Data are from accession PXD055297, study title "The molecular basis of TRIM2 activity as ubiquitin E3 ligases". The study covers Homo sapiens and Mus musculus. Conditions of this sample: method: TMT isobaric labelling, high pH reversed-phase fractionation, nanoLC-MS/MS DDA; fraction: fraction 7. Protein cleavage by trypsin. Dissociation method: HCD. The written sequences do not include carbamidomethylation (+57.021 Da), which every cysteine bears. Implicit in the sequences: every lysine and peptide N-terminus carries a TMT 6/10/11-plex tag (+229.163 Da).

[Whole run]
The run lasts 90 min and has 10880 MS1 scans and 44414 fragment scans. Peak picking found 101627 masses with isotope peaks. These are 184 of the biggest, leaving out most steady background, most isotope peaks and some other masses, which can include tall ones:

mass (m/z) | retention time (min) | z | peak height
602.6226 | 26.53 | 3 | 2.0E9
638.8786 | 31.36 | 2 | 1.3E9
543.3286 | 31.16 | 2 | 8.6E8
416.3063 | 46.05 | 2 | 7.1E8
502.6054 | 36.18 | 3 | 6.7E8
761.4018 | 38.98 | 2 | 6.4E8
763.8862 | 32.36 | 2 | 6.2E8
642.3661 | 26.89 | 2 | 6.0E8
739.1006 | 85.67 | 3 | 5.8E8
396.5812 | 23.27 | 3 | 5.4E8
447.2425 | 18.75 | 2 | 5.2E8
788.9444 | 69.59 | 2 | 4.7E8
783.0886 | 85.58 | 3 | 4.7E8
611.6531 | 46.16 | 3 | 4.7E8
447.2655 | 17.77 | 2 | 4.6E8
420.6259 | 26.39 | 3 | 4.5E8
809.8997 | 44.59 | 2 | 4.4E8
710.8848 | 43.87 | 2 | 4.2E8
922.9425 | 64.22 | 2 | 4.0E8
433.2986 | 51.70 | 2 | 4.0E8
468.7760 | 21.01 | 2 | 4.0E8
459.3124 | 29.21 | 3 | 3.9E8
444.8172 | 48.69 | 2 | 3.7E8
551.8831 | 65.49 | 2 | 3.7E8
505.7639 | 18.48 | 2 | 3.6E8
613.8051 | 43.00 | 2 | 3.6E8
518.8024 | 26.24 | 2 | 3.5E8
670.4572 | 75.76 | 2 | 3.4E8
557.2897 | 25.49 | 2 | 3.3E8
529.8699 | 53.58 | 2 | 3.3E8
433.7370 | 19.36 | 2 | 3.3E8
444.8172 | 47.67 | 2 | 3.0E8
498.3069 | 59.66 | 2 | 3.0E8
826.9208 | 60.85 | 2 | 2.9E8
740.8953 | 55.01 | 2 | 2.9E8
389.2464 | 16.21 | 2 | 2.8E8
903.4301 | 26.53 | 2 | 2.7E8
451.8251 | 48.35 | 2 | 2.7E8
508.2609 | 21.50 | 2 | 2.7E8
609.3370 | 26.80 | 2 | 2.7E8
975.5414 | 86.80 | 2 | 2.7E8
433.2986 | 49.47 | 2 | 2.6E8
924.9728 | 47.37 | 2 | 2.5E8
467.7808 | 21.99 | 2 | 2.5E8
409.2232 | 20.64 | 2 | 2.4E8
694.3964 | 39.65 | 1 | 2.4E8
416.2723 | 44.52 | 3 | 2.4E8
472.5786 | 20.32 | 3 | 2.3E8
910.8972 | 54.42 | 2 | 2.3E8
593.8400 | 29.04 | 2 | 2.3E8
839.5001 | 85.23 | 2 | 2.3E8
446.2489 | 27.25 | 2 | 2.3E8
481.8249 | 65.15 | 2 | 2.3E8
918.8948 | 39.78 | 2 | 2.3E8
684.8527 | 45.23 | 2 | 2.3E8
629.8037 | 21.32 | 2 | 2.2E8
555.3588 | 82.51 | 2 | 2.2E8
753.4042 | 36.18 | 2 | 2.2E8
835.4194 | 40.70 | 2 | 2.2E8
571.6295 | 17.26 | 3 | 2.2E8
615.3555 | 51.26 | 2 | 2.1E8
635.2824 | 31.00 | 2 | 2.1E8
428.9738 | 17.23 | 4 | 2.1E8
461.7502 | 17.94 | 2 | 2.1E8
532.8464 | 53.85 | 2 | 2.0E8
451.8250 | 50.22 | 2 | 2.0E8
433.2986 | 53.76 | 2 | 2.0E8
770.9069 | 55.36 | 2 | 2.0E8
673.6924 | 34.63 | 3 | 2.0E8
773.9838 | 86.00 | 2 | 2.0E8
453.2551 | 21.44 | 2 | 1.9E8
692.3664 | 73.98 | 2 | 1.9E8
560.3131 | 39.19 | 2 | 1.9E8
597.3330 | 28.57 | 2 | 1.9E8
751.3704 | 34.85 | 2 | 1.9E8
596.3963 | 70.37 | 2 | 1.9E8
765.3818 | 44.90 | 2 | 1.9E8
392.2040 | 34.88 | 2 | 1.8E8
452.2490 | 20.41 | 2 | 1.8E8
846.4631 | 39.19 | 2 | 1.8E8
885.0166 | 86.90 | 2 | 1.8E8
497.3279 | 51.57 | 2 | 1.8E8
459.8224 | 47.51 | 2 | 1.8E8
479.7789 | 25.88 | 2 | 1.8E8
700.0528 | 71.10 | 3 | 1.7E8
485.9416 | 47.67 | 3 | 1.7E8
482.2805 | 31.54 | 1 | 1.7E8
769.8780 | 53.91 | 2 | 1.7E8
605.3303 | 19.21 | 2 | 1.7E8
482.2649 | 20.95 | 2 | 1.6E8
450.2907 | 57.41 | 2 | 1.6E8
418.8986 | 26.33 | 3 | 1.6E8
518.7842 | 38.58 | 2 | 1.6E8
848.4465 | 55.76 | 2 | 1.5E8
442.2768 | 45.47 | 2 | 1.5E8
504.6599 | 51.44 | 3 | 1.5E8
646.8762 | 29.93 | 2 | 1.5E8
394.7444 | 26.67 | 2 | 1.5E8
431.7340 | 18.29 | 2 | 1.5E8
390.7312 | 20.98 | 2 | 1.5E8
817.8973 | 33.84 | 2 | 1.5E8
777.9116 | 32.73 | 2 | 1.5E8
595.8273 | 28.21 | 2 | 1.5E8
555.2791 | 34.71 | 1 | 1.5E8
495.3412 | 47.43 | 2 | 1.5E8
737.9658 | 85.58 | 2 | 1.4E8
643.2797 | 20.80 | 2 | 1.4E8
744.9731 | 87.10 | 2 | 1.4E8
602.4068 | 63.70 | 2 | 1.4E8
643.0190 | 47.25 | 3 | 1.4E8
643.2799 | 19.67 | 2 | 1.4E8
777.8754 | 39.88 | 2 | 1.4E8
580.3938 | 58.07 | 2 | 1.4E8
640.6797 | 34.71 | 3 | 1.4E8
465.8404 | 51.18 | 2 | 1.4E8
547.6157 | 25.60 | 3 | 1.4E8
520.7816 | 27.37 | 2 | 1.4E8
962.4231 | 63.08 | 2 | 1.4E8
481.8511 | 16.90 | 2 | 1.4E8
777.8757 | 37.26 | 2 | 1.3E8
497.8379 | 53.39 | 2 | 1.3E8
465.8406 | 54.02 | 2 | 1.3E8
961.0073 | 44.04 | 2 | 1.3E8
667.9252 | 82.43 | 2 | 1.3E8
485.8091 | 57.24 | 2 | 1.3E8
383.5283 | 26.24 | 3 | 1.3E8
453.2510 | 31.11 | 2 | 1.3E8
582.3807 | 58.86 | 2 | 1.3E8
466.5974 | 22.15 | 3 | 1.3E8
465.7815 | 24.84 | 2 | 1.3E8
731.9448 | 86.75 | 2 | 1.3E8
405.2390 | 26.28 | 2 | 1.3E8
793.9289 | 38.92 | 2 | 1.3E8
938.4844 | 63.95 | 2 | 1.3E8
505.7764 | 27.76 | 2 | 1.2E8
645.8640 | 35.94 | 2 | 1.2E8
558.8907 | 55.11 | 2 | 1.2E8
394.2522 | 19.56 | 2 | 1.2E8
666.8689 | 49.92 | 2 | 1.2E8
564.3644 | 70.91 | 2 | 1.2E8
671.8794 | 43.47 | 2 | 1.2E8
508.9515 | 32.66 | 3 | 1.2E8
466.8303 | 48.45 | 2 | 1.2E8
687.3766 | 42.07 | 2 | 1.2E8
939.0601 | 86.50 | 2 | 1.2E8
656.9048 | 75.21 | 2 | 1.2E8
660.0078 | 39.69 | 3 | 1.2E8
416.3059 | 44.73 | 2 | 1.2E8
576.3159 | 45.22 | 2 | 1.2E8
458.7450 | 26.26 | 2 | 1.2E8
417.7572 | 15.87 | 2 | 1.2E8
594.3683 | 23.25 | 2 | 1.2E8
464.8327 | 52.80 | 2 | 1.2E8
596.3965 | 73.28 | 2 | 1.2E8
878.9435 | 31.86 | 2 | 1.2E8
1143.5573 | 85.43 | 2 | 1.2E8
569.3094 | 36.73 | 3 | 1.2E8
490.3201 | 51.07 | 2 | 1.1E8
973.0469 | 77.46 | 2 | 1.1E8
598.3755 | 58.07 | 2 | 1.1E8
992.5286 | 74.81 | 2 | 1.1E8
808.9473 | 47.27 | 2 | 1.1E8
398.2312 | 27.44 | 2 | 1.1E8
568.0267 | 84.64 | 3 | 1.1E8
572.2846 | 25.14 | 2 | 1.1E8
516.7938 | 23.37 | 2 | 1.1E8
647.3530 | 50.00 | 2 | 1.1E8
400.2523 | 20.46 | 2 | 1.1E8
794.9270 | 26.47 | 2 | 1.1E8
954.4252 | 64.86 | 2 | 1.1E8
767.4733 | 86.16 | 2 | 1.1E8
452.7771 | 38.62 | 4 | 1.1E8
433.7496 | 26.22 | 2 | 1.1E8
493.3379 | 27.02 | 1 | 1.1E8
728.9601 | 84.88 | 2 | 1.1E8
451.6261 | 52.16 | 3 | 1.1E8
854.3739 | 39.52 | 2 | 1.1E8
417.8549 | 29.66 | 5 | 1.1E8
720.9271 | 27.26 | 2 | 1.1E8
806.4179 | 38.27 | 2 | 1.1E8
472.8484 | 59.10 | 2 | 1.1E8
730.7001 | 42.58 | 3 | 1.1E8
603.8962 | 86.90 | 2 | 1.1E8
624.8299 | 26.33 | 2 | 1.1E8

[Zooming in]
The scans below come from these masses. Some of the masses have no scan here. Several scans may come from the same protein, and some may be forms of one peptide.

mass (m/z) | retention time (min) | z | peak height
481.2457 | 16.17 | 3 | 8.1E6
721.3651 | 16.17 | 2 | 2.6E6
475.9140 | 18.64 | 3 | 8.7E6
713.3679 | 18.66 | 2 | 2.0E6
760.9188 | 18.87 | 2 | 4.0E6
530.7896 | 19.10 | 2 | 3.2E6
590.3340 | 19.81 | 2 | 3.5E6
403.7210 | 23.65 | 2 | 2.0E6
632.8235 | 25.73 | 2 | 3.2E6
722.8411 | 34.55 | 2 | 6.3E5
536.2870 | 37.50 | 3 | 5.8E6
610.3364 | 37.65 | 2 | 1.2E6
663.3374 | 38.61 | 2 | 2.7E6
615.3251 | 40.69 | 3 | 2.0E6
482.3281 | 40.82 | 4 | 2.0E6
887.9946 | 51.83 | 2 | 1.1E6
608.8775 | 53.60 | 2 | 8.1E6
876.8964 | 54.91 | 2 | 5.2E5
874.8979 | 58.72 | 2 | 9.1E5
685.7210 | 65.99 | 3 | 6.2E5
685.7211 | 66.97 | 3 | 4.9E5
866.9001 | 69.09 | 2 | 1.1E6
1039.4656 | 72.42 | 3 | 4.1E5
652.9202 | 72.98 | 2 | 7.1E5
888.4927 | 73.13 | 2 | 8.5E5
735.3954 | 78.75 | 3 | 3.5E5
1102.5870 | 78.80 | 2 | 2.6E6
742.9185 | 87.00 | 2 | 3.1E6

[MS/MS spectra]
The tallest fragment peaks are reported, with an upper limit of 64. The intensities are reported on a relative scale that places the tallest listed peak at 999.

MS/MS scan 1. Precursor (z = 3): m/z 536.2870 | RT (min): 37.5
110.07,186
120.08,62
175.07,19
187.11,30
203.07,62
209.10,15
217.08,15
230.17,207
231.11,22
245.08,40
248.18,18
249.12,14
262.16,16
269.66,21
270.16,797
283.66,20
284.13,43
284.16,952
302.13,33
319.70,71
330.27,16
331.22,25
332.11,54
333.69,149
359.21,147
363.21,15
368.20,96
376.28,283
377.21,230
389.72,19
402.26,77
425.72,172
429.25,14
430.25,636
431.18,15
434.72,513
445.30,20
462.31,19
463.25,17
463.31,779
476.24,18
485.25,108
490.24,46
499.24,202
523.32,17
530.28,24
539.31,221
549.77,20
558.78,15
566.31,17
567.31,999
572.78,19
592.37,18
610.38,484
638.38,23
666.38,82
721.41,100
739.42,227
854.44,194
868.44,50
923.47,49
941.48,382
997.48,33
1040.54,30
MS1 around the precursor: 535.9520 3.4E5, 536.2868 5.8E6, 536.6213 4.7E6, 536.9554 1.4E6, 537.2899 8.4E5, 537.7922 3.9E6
Identified fragments: 376.28 is y1 | 463.31 is y2 | 610.38 is y3 | 739.42 is y4 | 854.44 is y5 | 941.48 is y6 | 1040.54 is y7 | 359.21 is b1 | 430.25 is b2 | 567.31 is b3 | 284.16 is b3^2 | 666.38 is b4 | 333.69 is b4^2 | 377.21 is b5^2 | 868.44 is b6 | 434.72 is b6^2 | 997.48 is b7 | 499.24 is b7^2 | 572.78 is b8^2 | 445.30 is y2-18 | 592.37 is y3-18 | 721.41 is y4-18 | 923.47 is y6-18 | 368.20 is b5-18^2 | 425.72 is b6-18^2 | 490.24 is b7-18^2 | 331.22 is a1 | 402.26 is a2 | 539.31 is a3 | 638.38 is a4 | 530.28 is parent-18^3 | 175.07 is SD-28 internal | 187.11 is VS internal | 203.07 is SD internal | 209.10 is AH internal | 217.08 is DE-28 internal | 245.08 is DE internal | 284.13 is VSD-18 internal | 302.13 is VSD internal | 332.11 is SDE internal | 431.18 is VSDE internal | 110.07 is H immonium | 120.08 is F immonium | 230.17 is tag ion
Proposed peptide: EAHVSDEFSK (prob. 99%)
Source protein: Reticulon-4 (Rtn4, Q99P72)

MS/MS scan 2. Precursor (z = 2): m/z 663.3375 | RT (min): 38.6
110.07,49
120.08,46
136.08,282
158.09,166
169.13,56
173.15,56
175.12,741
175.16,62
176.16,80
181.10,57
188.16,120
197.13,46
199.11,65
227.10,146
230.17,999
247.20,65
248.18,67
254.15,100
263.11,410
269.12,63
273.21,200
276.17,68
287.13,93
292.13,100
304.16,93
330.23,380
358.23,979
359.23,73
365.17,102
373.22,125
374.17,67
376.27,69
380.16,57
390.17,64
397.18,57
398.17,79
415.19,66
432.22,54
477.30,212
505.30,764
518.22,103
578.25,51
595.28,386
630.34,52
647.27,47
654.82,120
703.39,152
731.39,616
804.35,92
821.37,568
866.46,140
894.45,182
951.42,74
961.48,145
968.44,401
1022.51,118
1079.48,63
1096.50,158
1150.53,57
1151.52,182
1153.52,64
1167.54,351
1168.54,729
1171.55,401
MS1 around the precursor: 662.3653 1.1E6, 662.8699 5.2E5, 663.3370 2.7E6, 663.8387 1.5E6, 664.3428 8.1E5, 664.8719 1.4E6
Identified fragments: 175.12 is y1 | 304.16 is y2 | 432.22 is y3 | 595.28 is y4 | 821.37 is y6 | 968.44 is y7 | 358.23 is b1 | 505.30 is b2 | 731.39 is b4 | 894.45 is b5 | 1022.51 is b6 | 158.09 is y1-17 | 287.13 is y2-17 | 415.19 is y3-17 | 578.25 is y4-17 | 804.35 is y6-17 | 951.42 is y7-17 | 330.23 is a1 | 477.30 is a2 | 703.39 is a4 | 866.46 is a5 | 654.82 is parent-17^2 | 199.11 is PE-28 internal | 227.10 is PE internal | 292.13 is YQ internal | 374.17 is FPE internal | 390.17 is PEY internal | 518.22 is PEYQ internal | 647.27 is PEYQE internal | 120.08 is F immonium | 136.08 is Y immonium | 230.17 is tag ion
Proposed peptide: QFPEYQER (prob. 99%)
Source protein: Nucleolar protein 4 (NOL4, O94818, Homo sapiens)

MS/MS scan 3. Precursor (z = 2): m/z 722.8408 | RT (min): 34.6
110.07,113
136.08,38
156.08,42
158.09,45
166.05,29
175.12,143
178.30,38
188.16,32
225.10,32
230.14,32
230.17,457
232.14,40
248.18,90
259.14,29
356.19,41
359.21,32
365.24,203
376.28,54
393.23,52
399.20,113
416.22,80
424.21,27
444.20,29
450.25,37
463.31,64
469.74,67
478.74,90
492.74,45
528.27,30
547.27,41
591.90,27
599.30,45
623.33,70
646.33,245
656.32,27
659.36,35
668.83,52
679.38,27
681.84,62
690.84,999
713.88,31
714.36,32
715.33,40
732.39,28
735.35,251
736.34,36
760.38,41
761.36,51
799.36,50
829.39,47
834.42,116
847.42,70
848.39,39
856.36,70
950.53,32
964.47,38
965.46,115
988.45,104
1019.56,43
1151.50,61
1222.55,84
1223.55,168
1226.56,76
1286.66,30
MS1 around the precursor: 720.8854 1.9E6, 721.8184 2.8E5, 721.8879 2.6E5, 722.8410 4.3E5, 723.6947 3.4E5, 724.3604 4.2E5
Identified fragments: 175.12 is y1 | 232.14 is y2 | 416.22 is y4 | 547.27 is y5 | 646.33 is y6 | 761.36 is y7 | 848.39 is y8 | 393.23 is b1 | 450.25 is b2 | 799.36 is b5 | 158.09 is y1-17 | 399.20 is y4-17 | 988.45 is y10-64 | 735.35 is b5-64 | 834.42 is b6-64 | 965.46 is b7-64 | 365.24 is a1 | 690.84 is parent-64^2 | 136.08 is Y immonium | 230.17 is tag ion
Proposed peptide: YGM[+15.9949]SDVMPSGR (prob. 99%)
Source protein: Pumilio homolog 1 (Pum1, Q80U78)

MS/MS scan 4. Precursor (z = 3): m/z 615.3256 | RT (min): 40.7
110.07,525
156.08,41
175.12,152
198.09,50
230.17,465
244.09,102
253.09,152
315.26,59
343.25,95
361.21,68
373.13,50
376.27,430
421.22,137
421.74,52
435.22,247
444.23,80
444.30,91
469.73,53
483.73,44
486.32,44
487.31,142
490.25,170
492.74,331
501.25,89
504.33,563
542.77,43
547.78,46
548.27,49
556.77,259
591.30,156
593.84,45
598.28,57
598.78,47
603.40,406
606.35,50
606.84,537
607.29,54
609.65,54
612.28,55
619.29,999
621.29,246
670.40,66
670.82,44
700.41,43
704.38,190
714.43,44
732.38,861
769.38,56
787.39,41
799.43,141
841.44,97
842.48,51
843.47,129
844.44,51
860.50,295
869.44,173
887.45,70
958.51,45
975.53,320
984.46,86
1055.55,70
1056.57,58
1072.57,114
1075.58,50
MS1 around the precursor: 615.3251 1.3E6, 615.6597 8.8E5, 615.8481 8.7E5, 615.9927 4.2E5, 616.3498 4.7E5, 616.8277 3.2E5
Identified fragments: 376.27 is y1 | 504.33 is y2 | 603.40 is y3 | 860.50 is y5 | 975.53 is y6 | 361.21 is b1 | 490.25 is b2 | 619.29 is b3 | 732.38 is b4 | 869.44 is b5 | 435.22 is b5^2 | 984.46 is b6 | 492.74 is b6^2 | 621.29 is b8^2 | 670.82 is b9^2 | 486.32 is y2-18 | 487.31 is y2-17 | 714.43 is y4-18 | 843.47 is y5-17 | 958.51 is y6-17 | 483.73 is b6-18^2 | 612.28 is b8-18^2 | 591.30 is a3 | 704.38 is a4 | 841.44 is a5 | 609.65 is parent-17^3 | 244.09 is N[+0.9840]Q internal | 253.09 is HN[+0.9840] internal | 373.13 is N[+0.9840]QE internal | 110.07 is H immonium | 230.17 is tag ion
Proposed peptide: MEELHN[+0.9840]QEVQK (prob. 99%)
Source protein: Non-POU domain-containing octamer-binding protein (Nono, Q99K48)

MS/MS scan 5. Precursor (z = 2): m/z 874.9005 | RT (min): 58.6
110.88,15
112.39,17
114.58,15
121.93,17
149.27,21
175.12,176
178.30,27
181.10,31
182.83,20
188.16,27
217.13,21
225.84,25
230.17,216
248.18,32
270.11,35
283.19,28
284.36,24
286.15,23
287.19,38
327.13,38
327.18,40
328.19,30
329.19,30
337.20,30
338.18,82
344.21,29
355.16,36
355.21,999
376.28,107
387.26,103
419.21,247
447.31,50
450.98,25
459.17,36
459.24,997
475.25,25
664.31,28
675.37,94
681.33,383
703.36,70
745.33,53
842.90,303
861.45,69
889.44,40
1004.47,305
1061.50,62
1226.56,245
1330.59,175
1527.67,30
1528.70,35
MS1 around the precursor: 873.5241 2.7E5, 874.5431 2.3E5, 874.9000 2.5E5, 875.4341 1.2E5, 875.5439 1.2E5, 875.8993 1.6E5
Identified fragments: 175.12 is y1 | 419.21 is y3 | 745.33 is y7 | 287.19 is b1 | 344.21 is b2 | 459.24 is b3 | 703.36 is b5 | 889.44 is b6 | 1004.47 is b7 | 1061.50 is b8 | 1330.59 is b11 | 355.21 is y3-64 | 681.33 is y7-64 | 1226.56 is y11-64 | 675.37 is a5 | 861.45 is a6 | 842.90 is parent-64^2 | 270.11 is GDP internal | 327.13 is DGPG internal | 230.17 is tag ion
Proposed peptide: GGDPFWDGPGDPM[+15.9949]R (prob. 99%)
Source protein: Serine/threonine-protein phosphatase 1 regulatory subunit 10 (Ppp1r10, Q80W00)

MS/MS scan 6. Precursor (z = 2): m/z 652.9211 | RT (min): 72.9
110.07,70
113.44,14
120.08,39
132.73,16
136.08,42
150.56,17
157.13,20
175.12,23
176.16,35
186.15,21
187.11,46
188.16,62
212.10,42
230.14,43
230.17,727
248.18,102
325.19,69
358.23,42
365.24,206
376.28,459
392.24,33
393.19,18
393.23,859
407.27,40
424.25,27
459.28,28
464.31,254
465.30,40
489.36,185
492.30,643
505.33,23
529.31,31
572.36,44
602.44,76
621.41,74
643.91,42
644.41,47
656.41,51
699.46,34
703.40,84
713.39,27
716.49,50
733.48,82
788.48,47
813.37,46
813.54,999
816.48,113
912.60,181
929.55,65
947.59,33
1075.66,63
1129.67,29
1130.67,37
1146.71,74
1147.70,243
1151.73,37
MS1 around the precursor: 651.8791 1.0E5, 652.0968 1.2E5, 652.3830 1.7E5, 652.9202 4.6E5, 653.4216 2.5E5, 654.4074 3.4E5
Identified fragments: 376.28 is y1 | 489.36 is y2 | 602.44 is y3 | 716.49 is y4 | 813.54 is y5 | 407.27 is y5^2 | 912.60 is y6 | 393.23 is b1 | 492.30 is b2 | 703.40 is b4 | 816.48 is b5 | 929.55 is b6 | 699.46 is y4-17 | 365.24 is a1 | 464.31 is a2 | 788.48 is a5 | 643.91 is parent-18^2 | 644.41 is parent-17^2 | 212.10 is PN internal | 325.19 is PNL internal | 424.25 is VPNL internal | 136.08 is Y immonium | 230.17 is tag ion
Proposed peptide: YVPNLLK (prob. 99%)
Source protein: Probable E3 ubiquitin-protein ligase HERC4 (Herc4, Q6PAV2)

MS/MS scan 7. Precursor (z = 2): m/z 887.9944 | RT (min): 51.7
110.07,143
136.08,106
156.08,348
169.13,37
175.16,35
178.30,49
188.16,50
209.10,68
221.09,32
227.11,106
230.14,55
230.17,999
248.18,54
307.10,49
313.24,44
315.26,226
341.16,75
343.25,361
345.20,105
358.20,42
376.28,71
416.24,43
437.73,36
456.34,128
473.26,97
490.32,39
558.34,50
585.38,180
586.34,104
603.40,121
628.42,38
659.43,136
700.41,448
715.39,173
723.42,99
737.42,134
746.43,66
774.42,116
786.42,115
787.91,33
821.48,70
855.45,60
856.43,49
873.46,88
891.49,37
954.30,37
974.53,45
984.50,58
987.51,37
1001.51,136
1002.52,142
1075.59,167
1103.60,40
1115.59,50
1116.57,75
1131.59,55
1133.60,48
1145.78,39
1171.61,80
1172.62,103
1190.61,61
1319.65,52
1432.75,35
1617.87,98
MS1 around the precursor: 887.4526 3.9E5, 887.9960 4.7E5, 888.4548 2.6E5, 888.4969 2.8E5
Identified fragments: 376.28 is y1 | 490.32 is y2 | 603.40 is y3 | 1075.59 is y7 | 1190.61 is y8 | 1319.65 is y9 | 1432.75 is y10 | 343.25 is b1 | 456.34 is b2 | 585.38 is b3 | 700.41 is b4 | 1172.62 is b8 | 315.26 is a1 | 230.17 is tag ion
Proposed peptide: IIEDQQESLNK (prob. 50%)
Source protein: Lupus La protein (SSB, P05455, Homo sapiens), if the peptide is right

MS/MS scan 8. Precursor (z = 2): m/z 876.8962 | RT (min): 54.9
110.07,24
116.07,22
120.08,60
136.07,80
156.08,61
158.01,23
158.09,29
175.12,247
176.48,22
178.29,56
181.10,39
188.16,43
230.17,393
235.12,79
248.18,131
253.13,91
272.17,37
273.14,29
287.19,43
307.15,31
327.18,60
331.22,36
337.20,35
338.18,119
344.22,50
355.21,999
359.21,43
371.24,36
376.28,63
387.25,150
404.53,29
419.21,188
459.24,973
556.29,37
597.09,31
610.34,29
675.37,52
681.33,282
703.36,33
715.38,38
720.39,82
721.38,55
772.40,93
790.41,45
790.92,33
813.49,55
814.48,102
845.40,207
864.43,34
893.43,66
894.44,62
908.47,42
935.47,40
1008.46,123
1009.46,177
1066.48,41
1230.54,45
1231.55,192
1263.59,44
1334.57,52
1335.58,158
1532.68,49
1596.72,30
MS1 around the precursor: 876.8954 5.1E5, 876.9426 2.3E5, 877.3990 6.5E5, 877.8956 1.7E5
Relative to scan 5, this peptide measures about 3.99 Da heavier. The peaks in common include that scan's b1, b2, b3, b5, y1 and y3. Moved by the same mass: that scan's b6 to 893.43, b7 to 1008.46, b11 to 1334.57.
Identified fragments: 175.12 is y1 | 419.21 is y3 | 287.19 is b1 | 344.22 is b2 | 459.24 is b3 | 556.29 is b4 | 703.36 is b5 | 893.43 is b6 | 1008.46 is b7 | 1334.57 is b11 | 158.09 is y1-17 | 355.21 is y3-64 | 681.33 is y7-64 | 1230.54 is y11-64 | 675.37 is a5 | 120.08 is F immonium | 230.17 is tag ion
Proposed peptide: GGDPFW[+3.9949]DGPGDPM[+15.9949]R (prob. 80%); alternatively GGDPFW[+3.9949]DGPGDP[+15.9949]MR (prob. 10%)
The site of the modification is ambiguous.
Source protein: Serine/threonine-protein phosphatase 1 regulatory subunit 10 (Ppp1r10, Q80W00)

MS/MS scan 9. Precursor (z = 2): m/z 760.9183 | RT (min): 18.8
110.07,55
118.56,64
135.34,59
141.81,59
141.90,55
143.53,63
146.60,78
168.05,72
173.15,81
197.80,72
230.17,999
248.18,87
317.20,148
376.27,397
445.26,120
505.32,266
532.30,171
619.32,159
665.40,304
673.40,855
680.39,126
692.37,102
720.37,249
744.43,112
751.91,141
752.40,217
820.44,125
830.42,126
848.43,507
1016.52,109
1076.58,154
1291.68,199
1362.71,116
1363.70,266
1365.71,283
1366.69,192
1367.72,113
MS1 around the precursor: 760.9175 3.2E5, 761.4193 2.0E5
Identified fragments: 376.27 is y1 | 505.32 is y2 | 673.40 is y4 | 1076.58 is y8 | 317.20 is b1 | 445.26 is b2 | 532.30 is b3 | 619.32 is b4 | 720.37 is b5 | 848.43 is b6 | 1016.52 is b8 | 830.42 is b6-18 | 751.91 is parent-18^2 | 752.40 is parent-17^2 | 230.17 is tag ion
Proposed peptide: SQSSTQPAEK (prob. 99%)
Source protein: Serine/threonine-protein phosphatase 1 regulatory subunit 10 (Ppp1r10, Q80W00)

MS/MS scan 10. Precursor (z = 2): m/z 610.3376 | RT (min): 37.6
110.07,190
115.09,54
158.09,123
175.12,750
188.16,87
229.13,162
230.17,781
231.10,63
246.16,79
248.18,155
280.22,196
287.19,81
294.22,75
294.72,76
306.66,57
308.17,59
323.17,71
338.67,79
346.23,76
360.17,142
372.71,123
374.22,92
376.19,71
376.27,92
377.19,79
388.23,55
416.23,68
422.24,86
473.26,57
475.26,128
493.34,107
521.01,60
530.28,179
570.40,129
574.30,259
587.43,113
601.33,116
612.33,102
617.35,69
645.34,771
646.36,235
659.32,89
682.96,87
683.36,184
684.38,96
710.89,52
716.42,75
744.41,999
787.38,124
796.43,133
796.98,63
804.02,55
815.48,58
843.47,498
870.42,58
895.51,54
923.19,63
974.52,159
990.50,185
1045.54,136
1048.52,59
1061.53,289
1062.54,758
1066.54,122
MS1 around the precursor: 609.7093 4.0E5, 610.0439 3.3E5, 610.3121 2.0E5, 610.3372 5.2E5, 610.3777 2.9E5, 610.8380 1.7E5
Identified fragments: 175.12 is y1 | 246.16 is y2 | 377.19 is y3 | 287.19 is b1 | 374.22 is b2 | 574.30 is b4 | 645.34 is b5 | 744.41 is b6 | 843.47 is b7 | 974.52 is b8 | 158.09 is y1-17 | 229.13 is y2-17 | 360.17 is y3-17 | 346.23 is a2 | 617.35 is a5 | 716.42 is a6 | 815.48 is a7 | 601.33 is parent-18^2 | 230.17 is tag ion
Proposed peptide: GSAEAVVMAR (prob. 99%)
Source protein: NEDD4-binding protein 1 (N4bp1, Q6A037)
Another precursor seems to contribute: DANEQM[+15.9949]VLAHVSNR/3 at m/z 610.31, with 376.19 is y3 | 416.23 is b2 | 475.26 is y4 | 530.28 is b3 | 659.32 is b4 | 683.36 is y6 | 787.38 is b5 | 796.43 is y7 | 895.51 is y8

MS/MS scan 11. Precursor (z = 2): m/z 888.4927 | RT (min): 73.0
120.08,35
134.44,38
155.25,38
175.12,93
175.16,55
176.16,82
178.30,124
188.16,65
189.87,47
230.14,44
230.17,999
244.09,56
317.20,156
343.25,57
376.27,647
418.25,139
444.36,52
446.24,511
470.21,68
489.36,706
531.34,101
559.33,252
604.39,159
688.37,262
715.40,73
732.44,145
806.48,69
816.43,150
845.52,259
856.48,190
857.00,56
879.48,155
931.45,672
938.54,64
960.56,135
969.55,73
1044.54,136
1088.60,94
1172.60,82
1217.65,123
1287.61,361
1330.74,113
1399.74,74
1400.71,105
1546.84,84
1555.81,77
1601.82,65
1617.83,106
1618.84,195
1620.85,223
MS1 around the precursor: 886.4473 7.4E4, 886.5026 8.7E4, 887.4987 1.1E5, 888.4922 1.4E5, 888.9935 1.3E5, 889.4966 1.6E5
Identified fragments: 376.27 is y1 | 489.36 is y2 | 604.39 is y3 | 732.44 is y4 | 845.52 is y5 | 960.56 is y6 | 1088.60 is y7 | 1217.65 is y8 | 1330.74 is y9 | 317.20 is b1 | 446.24 is b2 | 559.33 is b3 | 688.37 is b4 | 816.43 is b5 | 931.45 is b6 | 1044.54 is b7 | 1172.60 is b8 | 1287.61 is b9 | 1400.71 is b10 | 418.25 is a2 | 531.34 is a3 | 879.48 is parent-18^2 | 244.09 is QD internal | 230.17 is tag ion
Proposed peptide: SEIEQDIQDLK (prob. 99%)
Source protein: Ubiquitin carboxyl-terminal hydrolase 28 (Usp28, Q5I043)

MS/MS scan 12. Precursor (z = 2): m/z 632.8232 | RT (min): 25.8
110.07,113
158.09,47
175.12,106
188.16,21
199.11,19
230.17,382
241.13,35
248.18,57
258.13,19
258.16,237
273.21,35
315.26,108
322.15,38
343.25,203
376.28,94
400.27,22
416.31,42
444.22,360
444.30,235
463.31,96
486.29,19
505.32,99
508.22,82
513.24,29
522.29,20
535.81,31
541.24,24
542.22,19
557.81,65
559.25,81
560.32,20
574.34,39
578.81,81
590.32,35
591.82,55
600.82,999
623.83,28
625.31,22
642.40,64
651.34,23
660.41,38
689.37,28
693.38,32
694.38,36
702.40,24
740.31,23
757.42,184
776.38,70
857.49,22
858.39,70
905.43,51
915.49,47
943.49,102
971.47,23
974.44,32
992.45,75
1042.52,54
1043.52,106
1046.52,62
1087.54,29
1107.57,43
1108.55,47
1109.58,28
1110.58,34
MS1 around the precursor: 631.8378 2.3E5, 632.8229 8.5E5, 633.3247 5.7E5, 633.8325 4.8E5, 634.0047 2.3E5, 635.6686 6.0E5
Identified fragments: 175.12 is y1 | 322.15 is y2 | 508.22 is y4 | 343.25 is b1 | 444.30 is b2 | 642.40 is b4 | 757.42 is b5 | 943.49 is b7 | 158.09 is y1-17 | 258.16 is y2-64 | 444.22 is y4-64 | 559.25 is y5-64 | 858.39 is y8-64 | 315.26 is a1 | 416.31 is a2 | 915.49 is a7 | 600.82 is parent-64^2 | 230.17 is tag ion
Proposed peptide: LTPTN[+0.9840]GEM[+15.9949]R (prob. 99%)
Source protein: ATP-binding cassette sub-family F member 1 (Abcf1, Q6P542)

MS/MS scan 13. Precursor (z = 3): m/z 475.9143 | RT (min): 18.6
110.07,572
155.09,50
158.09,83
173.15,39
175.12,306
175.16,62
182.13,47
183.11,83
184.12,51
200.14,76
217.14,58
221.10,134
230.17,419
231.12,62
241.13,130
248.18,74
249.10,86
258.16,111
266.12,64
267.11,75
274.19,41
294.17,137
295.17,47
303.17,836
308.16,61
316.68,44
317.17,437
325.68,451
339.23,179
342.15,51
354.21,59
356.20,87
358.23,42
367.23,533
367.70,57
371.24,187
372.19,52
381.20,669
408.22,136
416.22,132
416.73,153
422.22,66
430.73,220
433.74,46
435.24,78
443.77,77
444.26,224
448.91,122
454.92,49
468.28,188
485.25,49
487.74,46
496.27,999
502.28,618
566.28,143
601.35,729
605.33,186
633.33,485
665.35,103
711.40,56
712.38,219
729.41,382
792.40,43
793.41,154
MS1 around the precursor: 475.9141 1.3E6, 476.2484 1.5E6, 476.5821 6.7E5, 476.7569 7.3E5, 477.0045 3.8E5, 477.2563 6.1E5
Identified fragments: 175.12 is y1 | 435.24 is y3 | 566.28 is y4 | 665.35 is y5 | 793.41 is y6 | 367.23 is b1 | 184.12 is b1^2 | 496.27 is b2 | 633.33 is b3 | 317.17 is b3^2 | 381.20 is b4^2 | 430.73 is b5^2 | 158.09 is y1-17 | 258.16 is y2-64 | 371.24 is y3-64 | 502.28 is y4-64 | 601.35 is y5-64 | 729.41 is y6-64 | 308.16 is b3-18^2 | 372.19 is b4-18^2 | 422.22 is b5-17^2 | 487.74 is b6-17^2 | 339.23 is a1 | 468.28 is a2 | 605.33 is a3 | 231.12 is VM internal | 249.10 is EH-18 internal | 266.12 is HQ internal | 267.11 is EH internal | 110.07 is H immonium | 230.17 is tag ion
Proposed peptide: HEHQVMLM[+15.9949]R (prob. 90%); alternatively HEHQVM[+15.9949]LMR (prob. 5%)
The site of the modification is ambiguous.
Source protein: Non-POU domain-containing octamer-binding protein (Nono, Q99K48)

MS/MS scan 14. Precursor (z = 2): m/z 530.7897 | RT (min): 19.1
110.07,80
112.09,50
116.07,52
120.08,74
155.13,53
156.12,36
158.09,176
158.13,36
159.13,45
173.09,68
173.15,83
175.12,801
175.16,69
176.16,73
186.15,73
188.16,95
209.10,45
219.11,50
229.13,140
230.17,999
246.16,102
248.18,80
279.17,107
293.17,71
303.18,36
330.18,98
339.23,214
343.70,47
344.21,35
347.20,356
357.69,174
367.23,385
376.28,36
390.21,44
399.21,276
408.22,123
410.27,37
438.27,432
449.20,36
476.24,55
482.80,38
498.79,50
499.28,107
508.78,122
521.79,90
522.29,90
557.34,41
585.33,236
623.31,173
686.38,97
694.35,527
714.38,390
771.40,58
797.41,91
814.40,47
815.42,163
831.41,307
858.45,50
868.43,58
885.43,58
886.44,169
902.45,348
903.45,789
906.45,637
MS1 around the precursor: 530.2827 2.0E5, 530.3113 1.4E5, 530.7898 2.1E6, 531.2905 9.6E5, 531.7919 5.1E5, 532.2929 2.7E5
Identified fragments: 175.12 is y1 | 246.16 is y2 | 347.20 is y3 | 476.24 is y4 | 623.31 is y5 | 694.35 is y6 | 367.23 is b1 | 438.27 is b2 | 585.33 is b3 | 714.38 is b4 | 357.69 is b4^2 | 815.42 is b5 | 408.22 is b5^2 | 158.09 is y1-17 | 229.13 is y2-17 | 330.18 is y3-17 | 797.41 is b5-18 | 399.21 is b5-18^2 | 339.23 is a1 | 410.27 is a2 | 557.34 is a3 | 686.38 is a4 | 521.79 is parent-18^2 | 173.09 is TA internal | 219.11 is AF internal | 449.20 is AFET internal | 110.07 is H immonium | 112.09 is R-17 immonium | 120.08 is F immonium | 230.17 is tag ion | 522.29 is parent-18^2 isotope
Proposed peptide: HAFETAR (prob. 99%)
Source protein: Serine/threonine-protein phosphatase 1 regulatory subunit 10 (Ppp1r10, Q80W00)

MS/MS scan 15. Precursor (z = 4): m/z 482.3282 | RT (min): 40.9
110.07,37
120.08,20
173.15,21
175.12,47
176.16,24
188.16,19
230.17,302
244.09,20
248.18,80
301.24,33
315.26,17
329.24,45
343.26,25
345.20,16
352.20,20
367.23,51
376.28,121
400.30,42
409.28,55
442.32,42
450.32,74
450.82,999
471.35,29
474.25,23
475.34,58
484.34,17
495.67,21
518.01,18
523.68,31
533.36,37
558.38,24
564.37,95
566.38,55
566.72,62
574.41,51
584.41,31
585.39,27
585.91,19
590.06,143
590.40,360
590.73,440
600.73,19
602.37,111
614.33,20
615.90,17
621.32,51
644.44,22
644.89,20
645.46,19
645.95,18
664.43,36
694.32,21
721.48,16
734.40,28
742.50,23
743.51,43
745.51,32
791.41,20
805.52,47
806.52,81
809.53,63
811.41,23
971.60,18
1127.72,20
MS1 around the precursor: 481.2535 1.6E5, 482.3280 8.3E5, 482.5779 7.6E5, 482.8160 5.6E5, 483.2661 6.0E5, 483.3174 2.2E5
Identified fragments: 376.28 is y1 | 602.37 is y3 | 1127.72 is y6 | 564.37 is y6^2 | 495.67 is y7^3 | 533.36 is y8^3 | 329.24 is b1 | 442.32 is b2 | 400.30 is b3^2 | 484.34 is b5^2 | 301.24 is a1 | 230.17 is tag ion
Proposed peptide: VLKPAKPEK (prob. 90%)
Source protein: ATP-binding cassette sub-family F member 1 (Abcf1, Q6P542)

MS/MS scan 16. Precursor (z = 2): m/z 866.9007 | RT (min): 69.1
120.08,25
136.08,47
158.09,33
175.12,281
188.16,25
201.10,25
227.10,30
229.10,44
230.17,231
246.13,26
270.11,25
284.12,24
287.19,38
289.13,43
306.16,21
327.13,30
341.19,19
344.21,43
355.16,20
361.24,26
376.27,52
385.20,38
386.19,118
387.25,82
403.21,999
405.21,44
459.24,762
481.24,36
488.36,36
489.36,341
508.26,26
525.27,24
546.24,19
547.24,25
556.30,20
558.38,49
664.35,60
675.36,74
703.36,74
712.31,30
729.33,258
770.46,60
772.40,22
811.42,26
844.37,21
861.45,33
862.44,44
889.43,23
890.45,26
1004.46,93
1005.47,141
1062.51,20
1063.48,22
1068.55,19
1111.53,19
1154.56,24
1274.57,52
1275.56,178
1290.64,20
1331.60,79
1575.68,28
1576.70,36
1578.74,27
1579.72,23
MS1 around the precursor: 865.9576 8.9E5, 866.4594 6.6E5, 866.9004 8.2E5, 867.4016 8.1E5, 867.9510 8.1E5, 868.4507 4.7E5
Against scan 5, the neutral mass is about 16.00 Da lighter. Shared peaks include that scan's b1, b2, b3, b5, b6, b7 and y1. Moved by the same mass: scan 5's y3 to 403.21, y7 to 729.33.
Identified fragments: 175.12 is y1 | 306.16 is y2 | 403.21 is y3 | 729.33 is y7 | 1274.57 is y11 | 287.19 is b1 | 344.21 is b2 | 459.24 is b3 | 556.30 is b4 | 703.36 is b5 | 889.43 is b6 | 1004.46 is b7 | 158.09 is y1-17 | 289.13 is y2-17 | 385.20 is y3-18 | 386.19 is y3-17 | 712.31 is y7-17 | 675.36 is a5 | 861.45 is a6 | 201.10 is PM-28 internal | 229.10 is PM internal | 270.11 is GDP internal | 327.13 is DGPG internal | 546.24 is DPFW internal | 120.08 is F immonium | 230.17 is tag ion
Proposed peptide: GGDPFWDGPGDPMR (prob. 99%)
Source protein: Serine/threonine-protein phosphatase 1 regulatory subunit 10 (Ppp1r10, Q80W00)

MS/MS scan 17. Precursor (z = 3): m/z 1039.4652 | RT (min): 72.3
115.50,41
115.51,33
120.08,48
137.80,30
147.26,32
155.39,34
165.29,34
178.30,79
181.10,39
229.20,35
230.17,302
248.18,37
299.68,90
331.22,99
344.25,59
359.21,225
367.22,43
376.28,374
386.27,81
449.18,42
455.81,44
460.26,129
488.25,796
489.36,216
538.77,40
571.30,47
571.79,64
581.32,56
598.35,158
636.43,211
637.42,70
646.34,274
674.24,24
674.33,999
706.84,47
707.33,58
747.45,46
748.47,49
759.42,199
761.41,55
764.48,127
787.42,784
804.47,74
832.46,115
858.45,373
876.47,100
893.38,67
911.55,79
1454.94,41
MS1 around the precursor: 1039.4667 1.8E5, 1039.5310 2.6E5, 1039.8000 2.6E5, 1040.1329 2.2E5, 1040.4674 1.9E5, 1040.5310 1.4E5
Identified fragments: none
Proposed peptide: unidentified

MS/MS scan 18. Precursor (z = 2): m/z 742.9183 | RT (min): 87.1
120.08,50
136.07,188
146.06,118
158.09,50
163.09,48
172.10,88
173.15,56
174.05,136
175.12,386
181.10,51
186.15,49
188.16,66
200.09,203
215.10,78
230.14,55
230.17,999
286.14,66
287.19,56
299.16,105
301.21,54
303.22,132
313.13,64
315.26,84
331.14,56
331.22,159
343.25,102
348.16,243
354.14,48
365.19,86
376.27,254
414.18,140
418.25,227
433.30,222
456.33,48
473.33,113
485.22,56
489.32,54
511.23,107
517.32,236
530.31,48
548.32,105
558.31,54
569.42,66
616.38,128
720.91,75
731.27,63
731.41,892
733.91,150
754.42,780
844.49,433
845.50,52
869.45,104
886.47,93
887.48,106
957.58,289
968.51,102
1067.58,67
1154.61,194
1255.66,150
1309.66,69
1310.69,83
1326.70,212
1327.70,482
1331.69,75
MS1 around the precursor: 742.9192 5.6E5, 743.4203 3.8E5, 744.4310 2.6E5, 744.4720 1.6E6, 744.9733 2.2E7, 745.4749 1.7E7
Identified fragments: 175.12 is y1 | 365.19 is y2 | 754.42 is y5 | 869.45 is y6 | 968.51 is y7 | 1067.58 is y8 | 1154.61 is y9 | 331.22 is b1 | 418.25 is b2 | 517.32 is b3 | 616.38 is b4 | 731.41 is b5 | 844.49 is b6 | 957.58 is b7 | 158.09 is y1-17 | 348.16 is y2-17 | 511.23 is y3-17 | 303.22 is a1 | 489.32 is a3 | 733.91 is parent-18^2 | 215.10 is VD internal | 354.14 is YW[+3.9949] internal | 136.07 is Y immonium | 230.17 is tag ion
Proposed peptide: TSVVDLLYW[+3.9949]R (prob. 90%)
Source protein: Reticulon-4 (Rtn4, Q99P72)

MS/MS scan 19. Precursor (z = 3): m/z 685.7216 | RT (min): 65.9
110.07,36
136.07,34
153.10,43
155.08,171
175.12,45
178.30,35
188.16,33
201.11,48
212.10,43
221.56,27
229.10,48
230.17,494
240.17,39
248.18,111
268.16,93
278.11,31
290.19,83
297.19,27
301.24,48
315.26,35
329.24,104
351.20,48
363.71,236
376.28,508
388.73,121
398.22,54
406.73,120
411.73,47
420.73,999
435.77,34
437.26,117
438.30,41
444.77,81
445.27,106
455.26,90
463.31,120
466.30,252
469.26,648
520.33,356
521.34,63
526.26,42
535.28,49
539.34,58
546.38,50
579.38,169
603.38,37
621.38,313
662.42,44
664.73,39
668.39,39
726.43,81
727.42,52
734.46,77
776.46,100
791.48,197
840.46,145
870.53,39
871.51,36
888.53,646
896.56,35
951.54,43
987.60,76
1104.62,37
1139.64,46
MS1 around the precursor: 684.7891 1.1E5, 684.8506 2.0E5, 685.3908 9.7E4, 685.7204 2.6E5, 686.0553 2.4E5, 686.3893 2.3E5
Identified fragments: 376.28 is y1 | 463.31 is y2 | 520.33 is y3 | 621.38 is y4 | 734.46 is y5 | 791.48 is y6 | 888.53 is y7 | 444.77 is y7^2 | 987.60 is y8 | 329.24 is b1 | 466.30 is b2 | 579.38 is b3 | 290.19 is b3^2 | 363.71 is b4^2 | 840.46 is b5 | 420.73 is b5^2 | 469.26 is b6^2 | 870.53 is y7-18 | 871.51 is y7-17 | 435.77 is y7-18^2 | 662.42 is b4-64 | 776.46 is b5-64 | 411.73 is b5-18^2 | 301.24 is a1 | 438.30 is a2 | 155.08 is PG internal | 201.11 is PM-28 internal | 212.10 is NP internal | 229.10 is PM internal | 268.16 is PGL internal | 110.07 is H immonium | 230.17 is tag ion
Proposed peptide: VHLM[+15.9949]NPMVPGLTGSK (prob. 99%)
Source protein: Tyrosine--tRNA ligase, cytoplasmic (Yars1, Q91WQ3)

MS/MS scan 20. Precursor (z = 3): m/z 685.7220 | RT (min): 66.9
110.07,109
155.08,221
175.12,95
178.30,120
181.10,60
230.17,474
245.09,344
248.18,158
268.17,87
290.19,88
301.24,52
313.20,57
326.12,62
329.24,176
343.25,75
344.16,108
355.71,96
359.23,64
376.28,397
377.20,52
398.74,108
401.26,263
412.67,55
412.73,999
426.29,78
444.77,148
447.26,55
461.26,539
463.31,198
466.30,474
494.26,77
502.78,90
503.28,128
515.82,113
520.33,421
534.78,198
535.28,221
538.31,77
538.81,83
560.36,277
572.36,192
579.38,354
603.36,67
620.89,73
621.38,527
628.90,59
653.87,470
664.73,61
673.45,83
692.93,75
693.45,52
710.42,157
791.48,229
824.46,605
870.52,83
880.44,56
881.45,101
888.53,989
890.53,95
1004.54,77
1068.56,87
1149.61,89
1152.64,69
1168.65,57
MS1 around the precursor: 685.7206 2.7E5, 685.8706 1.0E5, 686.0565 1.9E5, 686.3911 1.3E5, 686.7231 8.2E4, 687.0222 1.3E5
The same precursor as scan 19. A modification may sit on another residue here, which would move the fragments between the two sites. Recurring here: that scan's b3^2, y1, y2, y3, y4, y6, y7 and y7^2.
Identified fragments: 376.28 is y1 | 463.31 is y2 | 520.33 is y3 | 621.38 is y4 | 791.48 is y6 | 888.53 is y7 | 444.77 is y7^2 | 329.24 is b1 | 466.30 is b2 | 579.38 is b3 | 290.19 is b3^2 | 710.42 is b4 | 355.71 is b4^2 | 824.46 is b5 | 412.73 is b5^2 | 461.26 is b6^2 | 534.78 is b7^2 | 603.36 is y4-18 | 870.52 is y7-18 | 1149.61 is b8-18 | 301.24 is a1 | 155.08 is PG internal | 245.09 is PM[+15.9949] internal | 268.17 is PGL internal | 344.16 is PM[+15.9949]V internal | 110.07 is H immonium | 230.17 is tag ion | 535.28 is b7^2 isotope
Proposed peptide: VHLMNPM[+15.9949]VPGLTGSK (prob. 99%)
Source protein: Tyrosine--tRNA ligase, cytoplasmic (Yars1, Q91WQ3)

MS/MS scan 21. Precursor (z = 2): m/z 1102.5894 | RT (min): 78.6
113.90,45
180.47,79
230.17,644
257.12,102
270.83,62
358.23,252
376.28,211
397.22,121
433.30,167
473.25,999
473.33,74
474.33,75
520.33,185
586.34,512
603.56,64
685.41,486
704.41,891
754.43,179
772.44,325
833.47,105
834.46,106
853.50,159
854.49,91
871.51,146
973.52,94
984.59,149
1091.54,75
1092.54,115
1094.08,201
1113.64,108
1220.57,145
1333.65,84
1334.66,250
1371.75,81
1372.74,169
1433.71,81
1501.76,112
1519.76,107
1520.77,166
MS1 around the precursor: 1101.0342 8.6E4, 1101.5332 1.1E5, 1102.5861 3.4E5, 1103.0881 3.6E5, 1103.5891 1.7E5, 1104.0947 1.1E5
Identified fragments: 376.28 is y1 | 433.30 is y2 | 520.33 is y3 | 704.41 is y5 | 833.47 is y6 | 1091.54 is y8 | 1220.57 is y9 | 1333.65 is y10 | 1519.76 is y12 | 358.23 is b1 | 473.25 is b2 | 586.34 is b3 | 685.41 is b4 | 772.44 is b5 | 871.51 is b6 | 984.59 is b7 | 1113.64 is b8 | 1501.76 is y12-18 | 754.43 is b5-18 | 853.50 is b6-18 | 854.49 is b6-17 | 1094.08 is parent-17^2 | 230.17 is tag ion | 1520.77 is y12 isotope
Proposed peptide: QDIVSVLEEEEPSSGK (prob. 99%)
Source protein: Zinc finger protein 37 (Zfp37, P17141)

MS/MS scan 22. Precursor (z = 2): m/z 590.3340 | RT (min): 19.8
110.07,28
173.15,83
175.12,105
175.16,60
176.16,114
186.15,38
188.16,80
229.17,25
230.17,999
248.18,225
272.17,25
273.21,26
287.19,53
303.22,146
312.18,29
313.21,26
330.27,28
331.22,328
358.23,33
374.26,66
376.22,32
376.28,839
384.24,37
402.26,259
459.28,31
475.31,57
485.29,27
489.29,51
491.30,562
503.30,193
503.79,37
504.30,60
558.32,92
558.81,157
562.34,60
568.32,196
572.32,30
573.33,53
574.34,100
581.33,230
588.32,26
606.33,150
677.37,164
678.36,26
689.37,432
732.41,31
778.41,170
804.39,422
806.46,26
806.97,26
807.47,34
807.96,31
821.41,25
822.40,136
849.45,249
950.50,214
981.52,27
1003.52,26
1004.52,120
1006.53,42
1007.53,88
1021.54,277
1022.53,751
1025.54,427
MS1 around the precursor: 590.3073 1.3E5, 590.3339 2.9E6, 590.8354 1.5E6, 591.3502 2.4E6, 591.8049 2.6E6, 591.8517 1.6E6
Identified fragments: 376.28 is y1 | 491.30 is y2 | 606.33 is y3 | 677.37 is y4 | 778.41 is y5 | 849.45 is y6 | 331.22 is b1 | 402.26 is b2 | 503.30 is b3 | 574.34 is b4 | 689.37 is b5 | 804.39 is b6 | 588.32 is y3-18 | 384.24 is b2-18 | 485.29 is b3-18 | 303.22 is a1 | 374.26 is a2 | 475.31 is a3 | 581.33 is parent-18^2 | 230.17 is tag ion
Proposed peptide: TATADDK (prob. 99%)
Source protein: Transcription factor BTF3 (Btf3, Q64152) (or a close relative)

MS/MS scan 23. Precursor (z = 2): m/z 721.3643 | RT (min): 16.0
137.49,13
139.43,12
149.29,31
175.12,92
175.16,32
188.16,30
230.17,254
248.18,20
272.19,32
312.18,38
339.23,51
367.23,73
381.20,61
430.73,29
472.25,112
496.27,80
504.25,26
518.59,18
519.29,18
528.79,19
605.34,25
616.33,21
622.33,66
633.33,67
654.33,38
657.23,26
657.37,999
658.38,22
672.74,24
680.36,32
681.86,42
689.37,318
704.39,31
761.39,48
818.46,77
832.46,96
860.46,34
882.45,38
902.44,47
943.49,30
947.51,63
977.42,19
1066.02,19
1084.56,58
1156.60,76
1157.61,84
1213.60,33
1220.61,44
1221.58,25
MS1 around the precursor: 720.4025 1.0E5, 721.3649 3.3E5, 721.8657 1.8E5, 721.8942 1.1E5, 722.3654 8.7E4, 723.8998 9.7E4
Relative to scan 13, the neutral mass is about 15.99 Da heavier. Recurring here: scan 13's b1, b2, b3, b4^2, b5^2 and y1.
Identified fragments: 175.12 is y1 | 367.23 is b1 | 496.27 is b2 | 633.33 is b3 | 761.39 is b4 | 381.20 is b4^2 | 860.46 is b5 | 430.73 is b5^2 | 504.25 is b6^2 | 882.45 is y7-64 | 943.49 is b6-64 | 339.23 is a1 | 605.34 is a3 | 832.46 is a5 | 689.37 is parent-64^2 | 230.17 is tag ion
Proposed peptide: HEHQVM[+15.9949]LM[+15.9949]R (prob. 99%)
Source protein: Non-POU domain-containing octamer-binding protein (Nono, Q99K48)

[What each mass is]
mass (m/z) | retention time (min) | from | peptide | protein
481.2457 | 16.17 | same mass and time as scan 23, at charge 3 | HEHQVM[+15.9949]LM[+15.9949]R | Nono
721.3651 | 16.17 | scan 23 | HEHQVM[+15.9949]LM[+15.9949]R | Nono
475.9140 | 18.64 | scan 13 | HEHQVMLM[+15.9949]R (site uncertain) | Nono
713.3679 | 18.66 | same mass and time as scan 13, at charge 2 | HEHQVMLM[+15.9949]R (site uncertain) | Nono
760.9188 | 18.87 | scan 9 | SQSSTQPAEK | Ppp1r10
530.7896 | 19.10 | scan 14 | HAFETAR | Ppp1r10
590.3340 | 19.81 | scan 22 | TATADDK | Btf3 (or a close relative)
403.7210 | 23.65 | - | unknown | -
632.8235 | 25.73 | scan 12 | LTPTN[+0.9840]GEM[+15.9949]R | Abcf1
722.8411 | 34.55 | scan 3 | YGM[+15.9949]SDVMPSGR | Pum1
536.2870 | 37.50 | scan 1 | EAHVSDEFSK | Rtn4
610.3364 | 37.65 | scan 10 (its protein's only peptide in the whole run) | GSAEAVVMAR | N4bp1 (rests on one peptide)
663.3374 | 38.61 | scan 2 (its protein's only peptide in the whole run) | QFPEYQER | NOL4 (rests on one peptide)
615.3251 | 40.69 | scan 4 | MEELHN[+0.9840]QEVQK | Nono
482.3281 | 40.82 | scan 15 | VLKPAKPEK | Abcf1
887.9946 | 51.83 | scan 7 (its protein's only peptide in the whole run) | IIEDQQESLNK (uncertain) | SSB, if the peptide is right (rests on one peptide)
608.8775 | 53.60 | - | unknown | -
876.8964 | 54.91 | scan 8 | GGDPFW[+3.9949]DGPGDPM[+15.9949]R (site uncertain) | Ppp1r10
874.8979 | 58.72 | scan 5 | GGDPFWDGPGDPM[+15.9949]R | Ppp1r10
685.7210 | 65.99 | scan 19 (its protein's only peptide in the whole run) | VHLM[+15.9949]NPMVPGLTGSK | Yars1 (rests on one peptide)
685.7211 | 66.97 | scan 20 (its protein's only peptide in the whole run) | VHLMNPM[+15.9949]VPGLTGSK | Yars1 (rests on one peptide)
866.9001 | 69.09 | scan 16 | GGDPFWDGPGDPMR | Ppp1r10
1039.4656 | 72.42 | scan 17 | unknown | -
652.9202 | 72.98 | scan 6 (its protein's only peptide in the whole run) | YVPNLLK | Herc4 (rests on one peptide)
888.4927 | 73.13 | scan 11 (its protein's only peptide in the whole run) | SEIEQDIQDLK | Usp28 (rests on one peptide)
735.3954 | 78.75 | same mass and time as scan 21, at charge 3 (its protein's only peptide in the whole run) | QDIVSVLEEEEPSSGK | Zfp37 (rests on one peptide)
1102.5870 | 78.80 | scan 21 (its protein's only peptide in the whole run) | QDIVSVLEEEEPSSGK | Zfp37 (rests on one peptide)
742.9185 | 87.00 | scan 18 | TSVVDLLYW[+3.9949]R | Rtn4

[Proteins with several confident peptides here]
- Scans 1 and 18: 2 peptides of Reticulon-4 (Rtn4, Q99P72). These scans cover residues 901-910 and 973-982 of its 1162 residues.
- Scans 4, 13 and 23: 2 peptides of Non-POU domain-containing octamer-binding protein (Nono, Q99K48). These scans cover residues 307-315 and 328-338 of its 473 residues.
- Scans 5, 8, 9, 14 and 16: 3 peptides of Serine/threonine-protein phosphatase 1 regulatory subunit 10 (Ppp1r10, Q80W00). These scans cover residues 146-155, 442-448 and 675-688 of its 888 residues.
- Scans 12 and 15: 2 peptides of ATP-binding cassette sub-family F member 1 (Abcf1, Q6P542). These scans cover residues 149-157 and 667-675 of its 837 residues.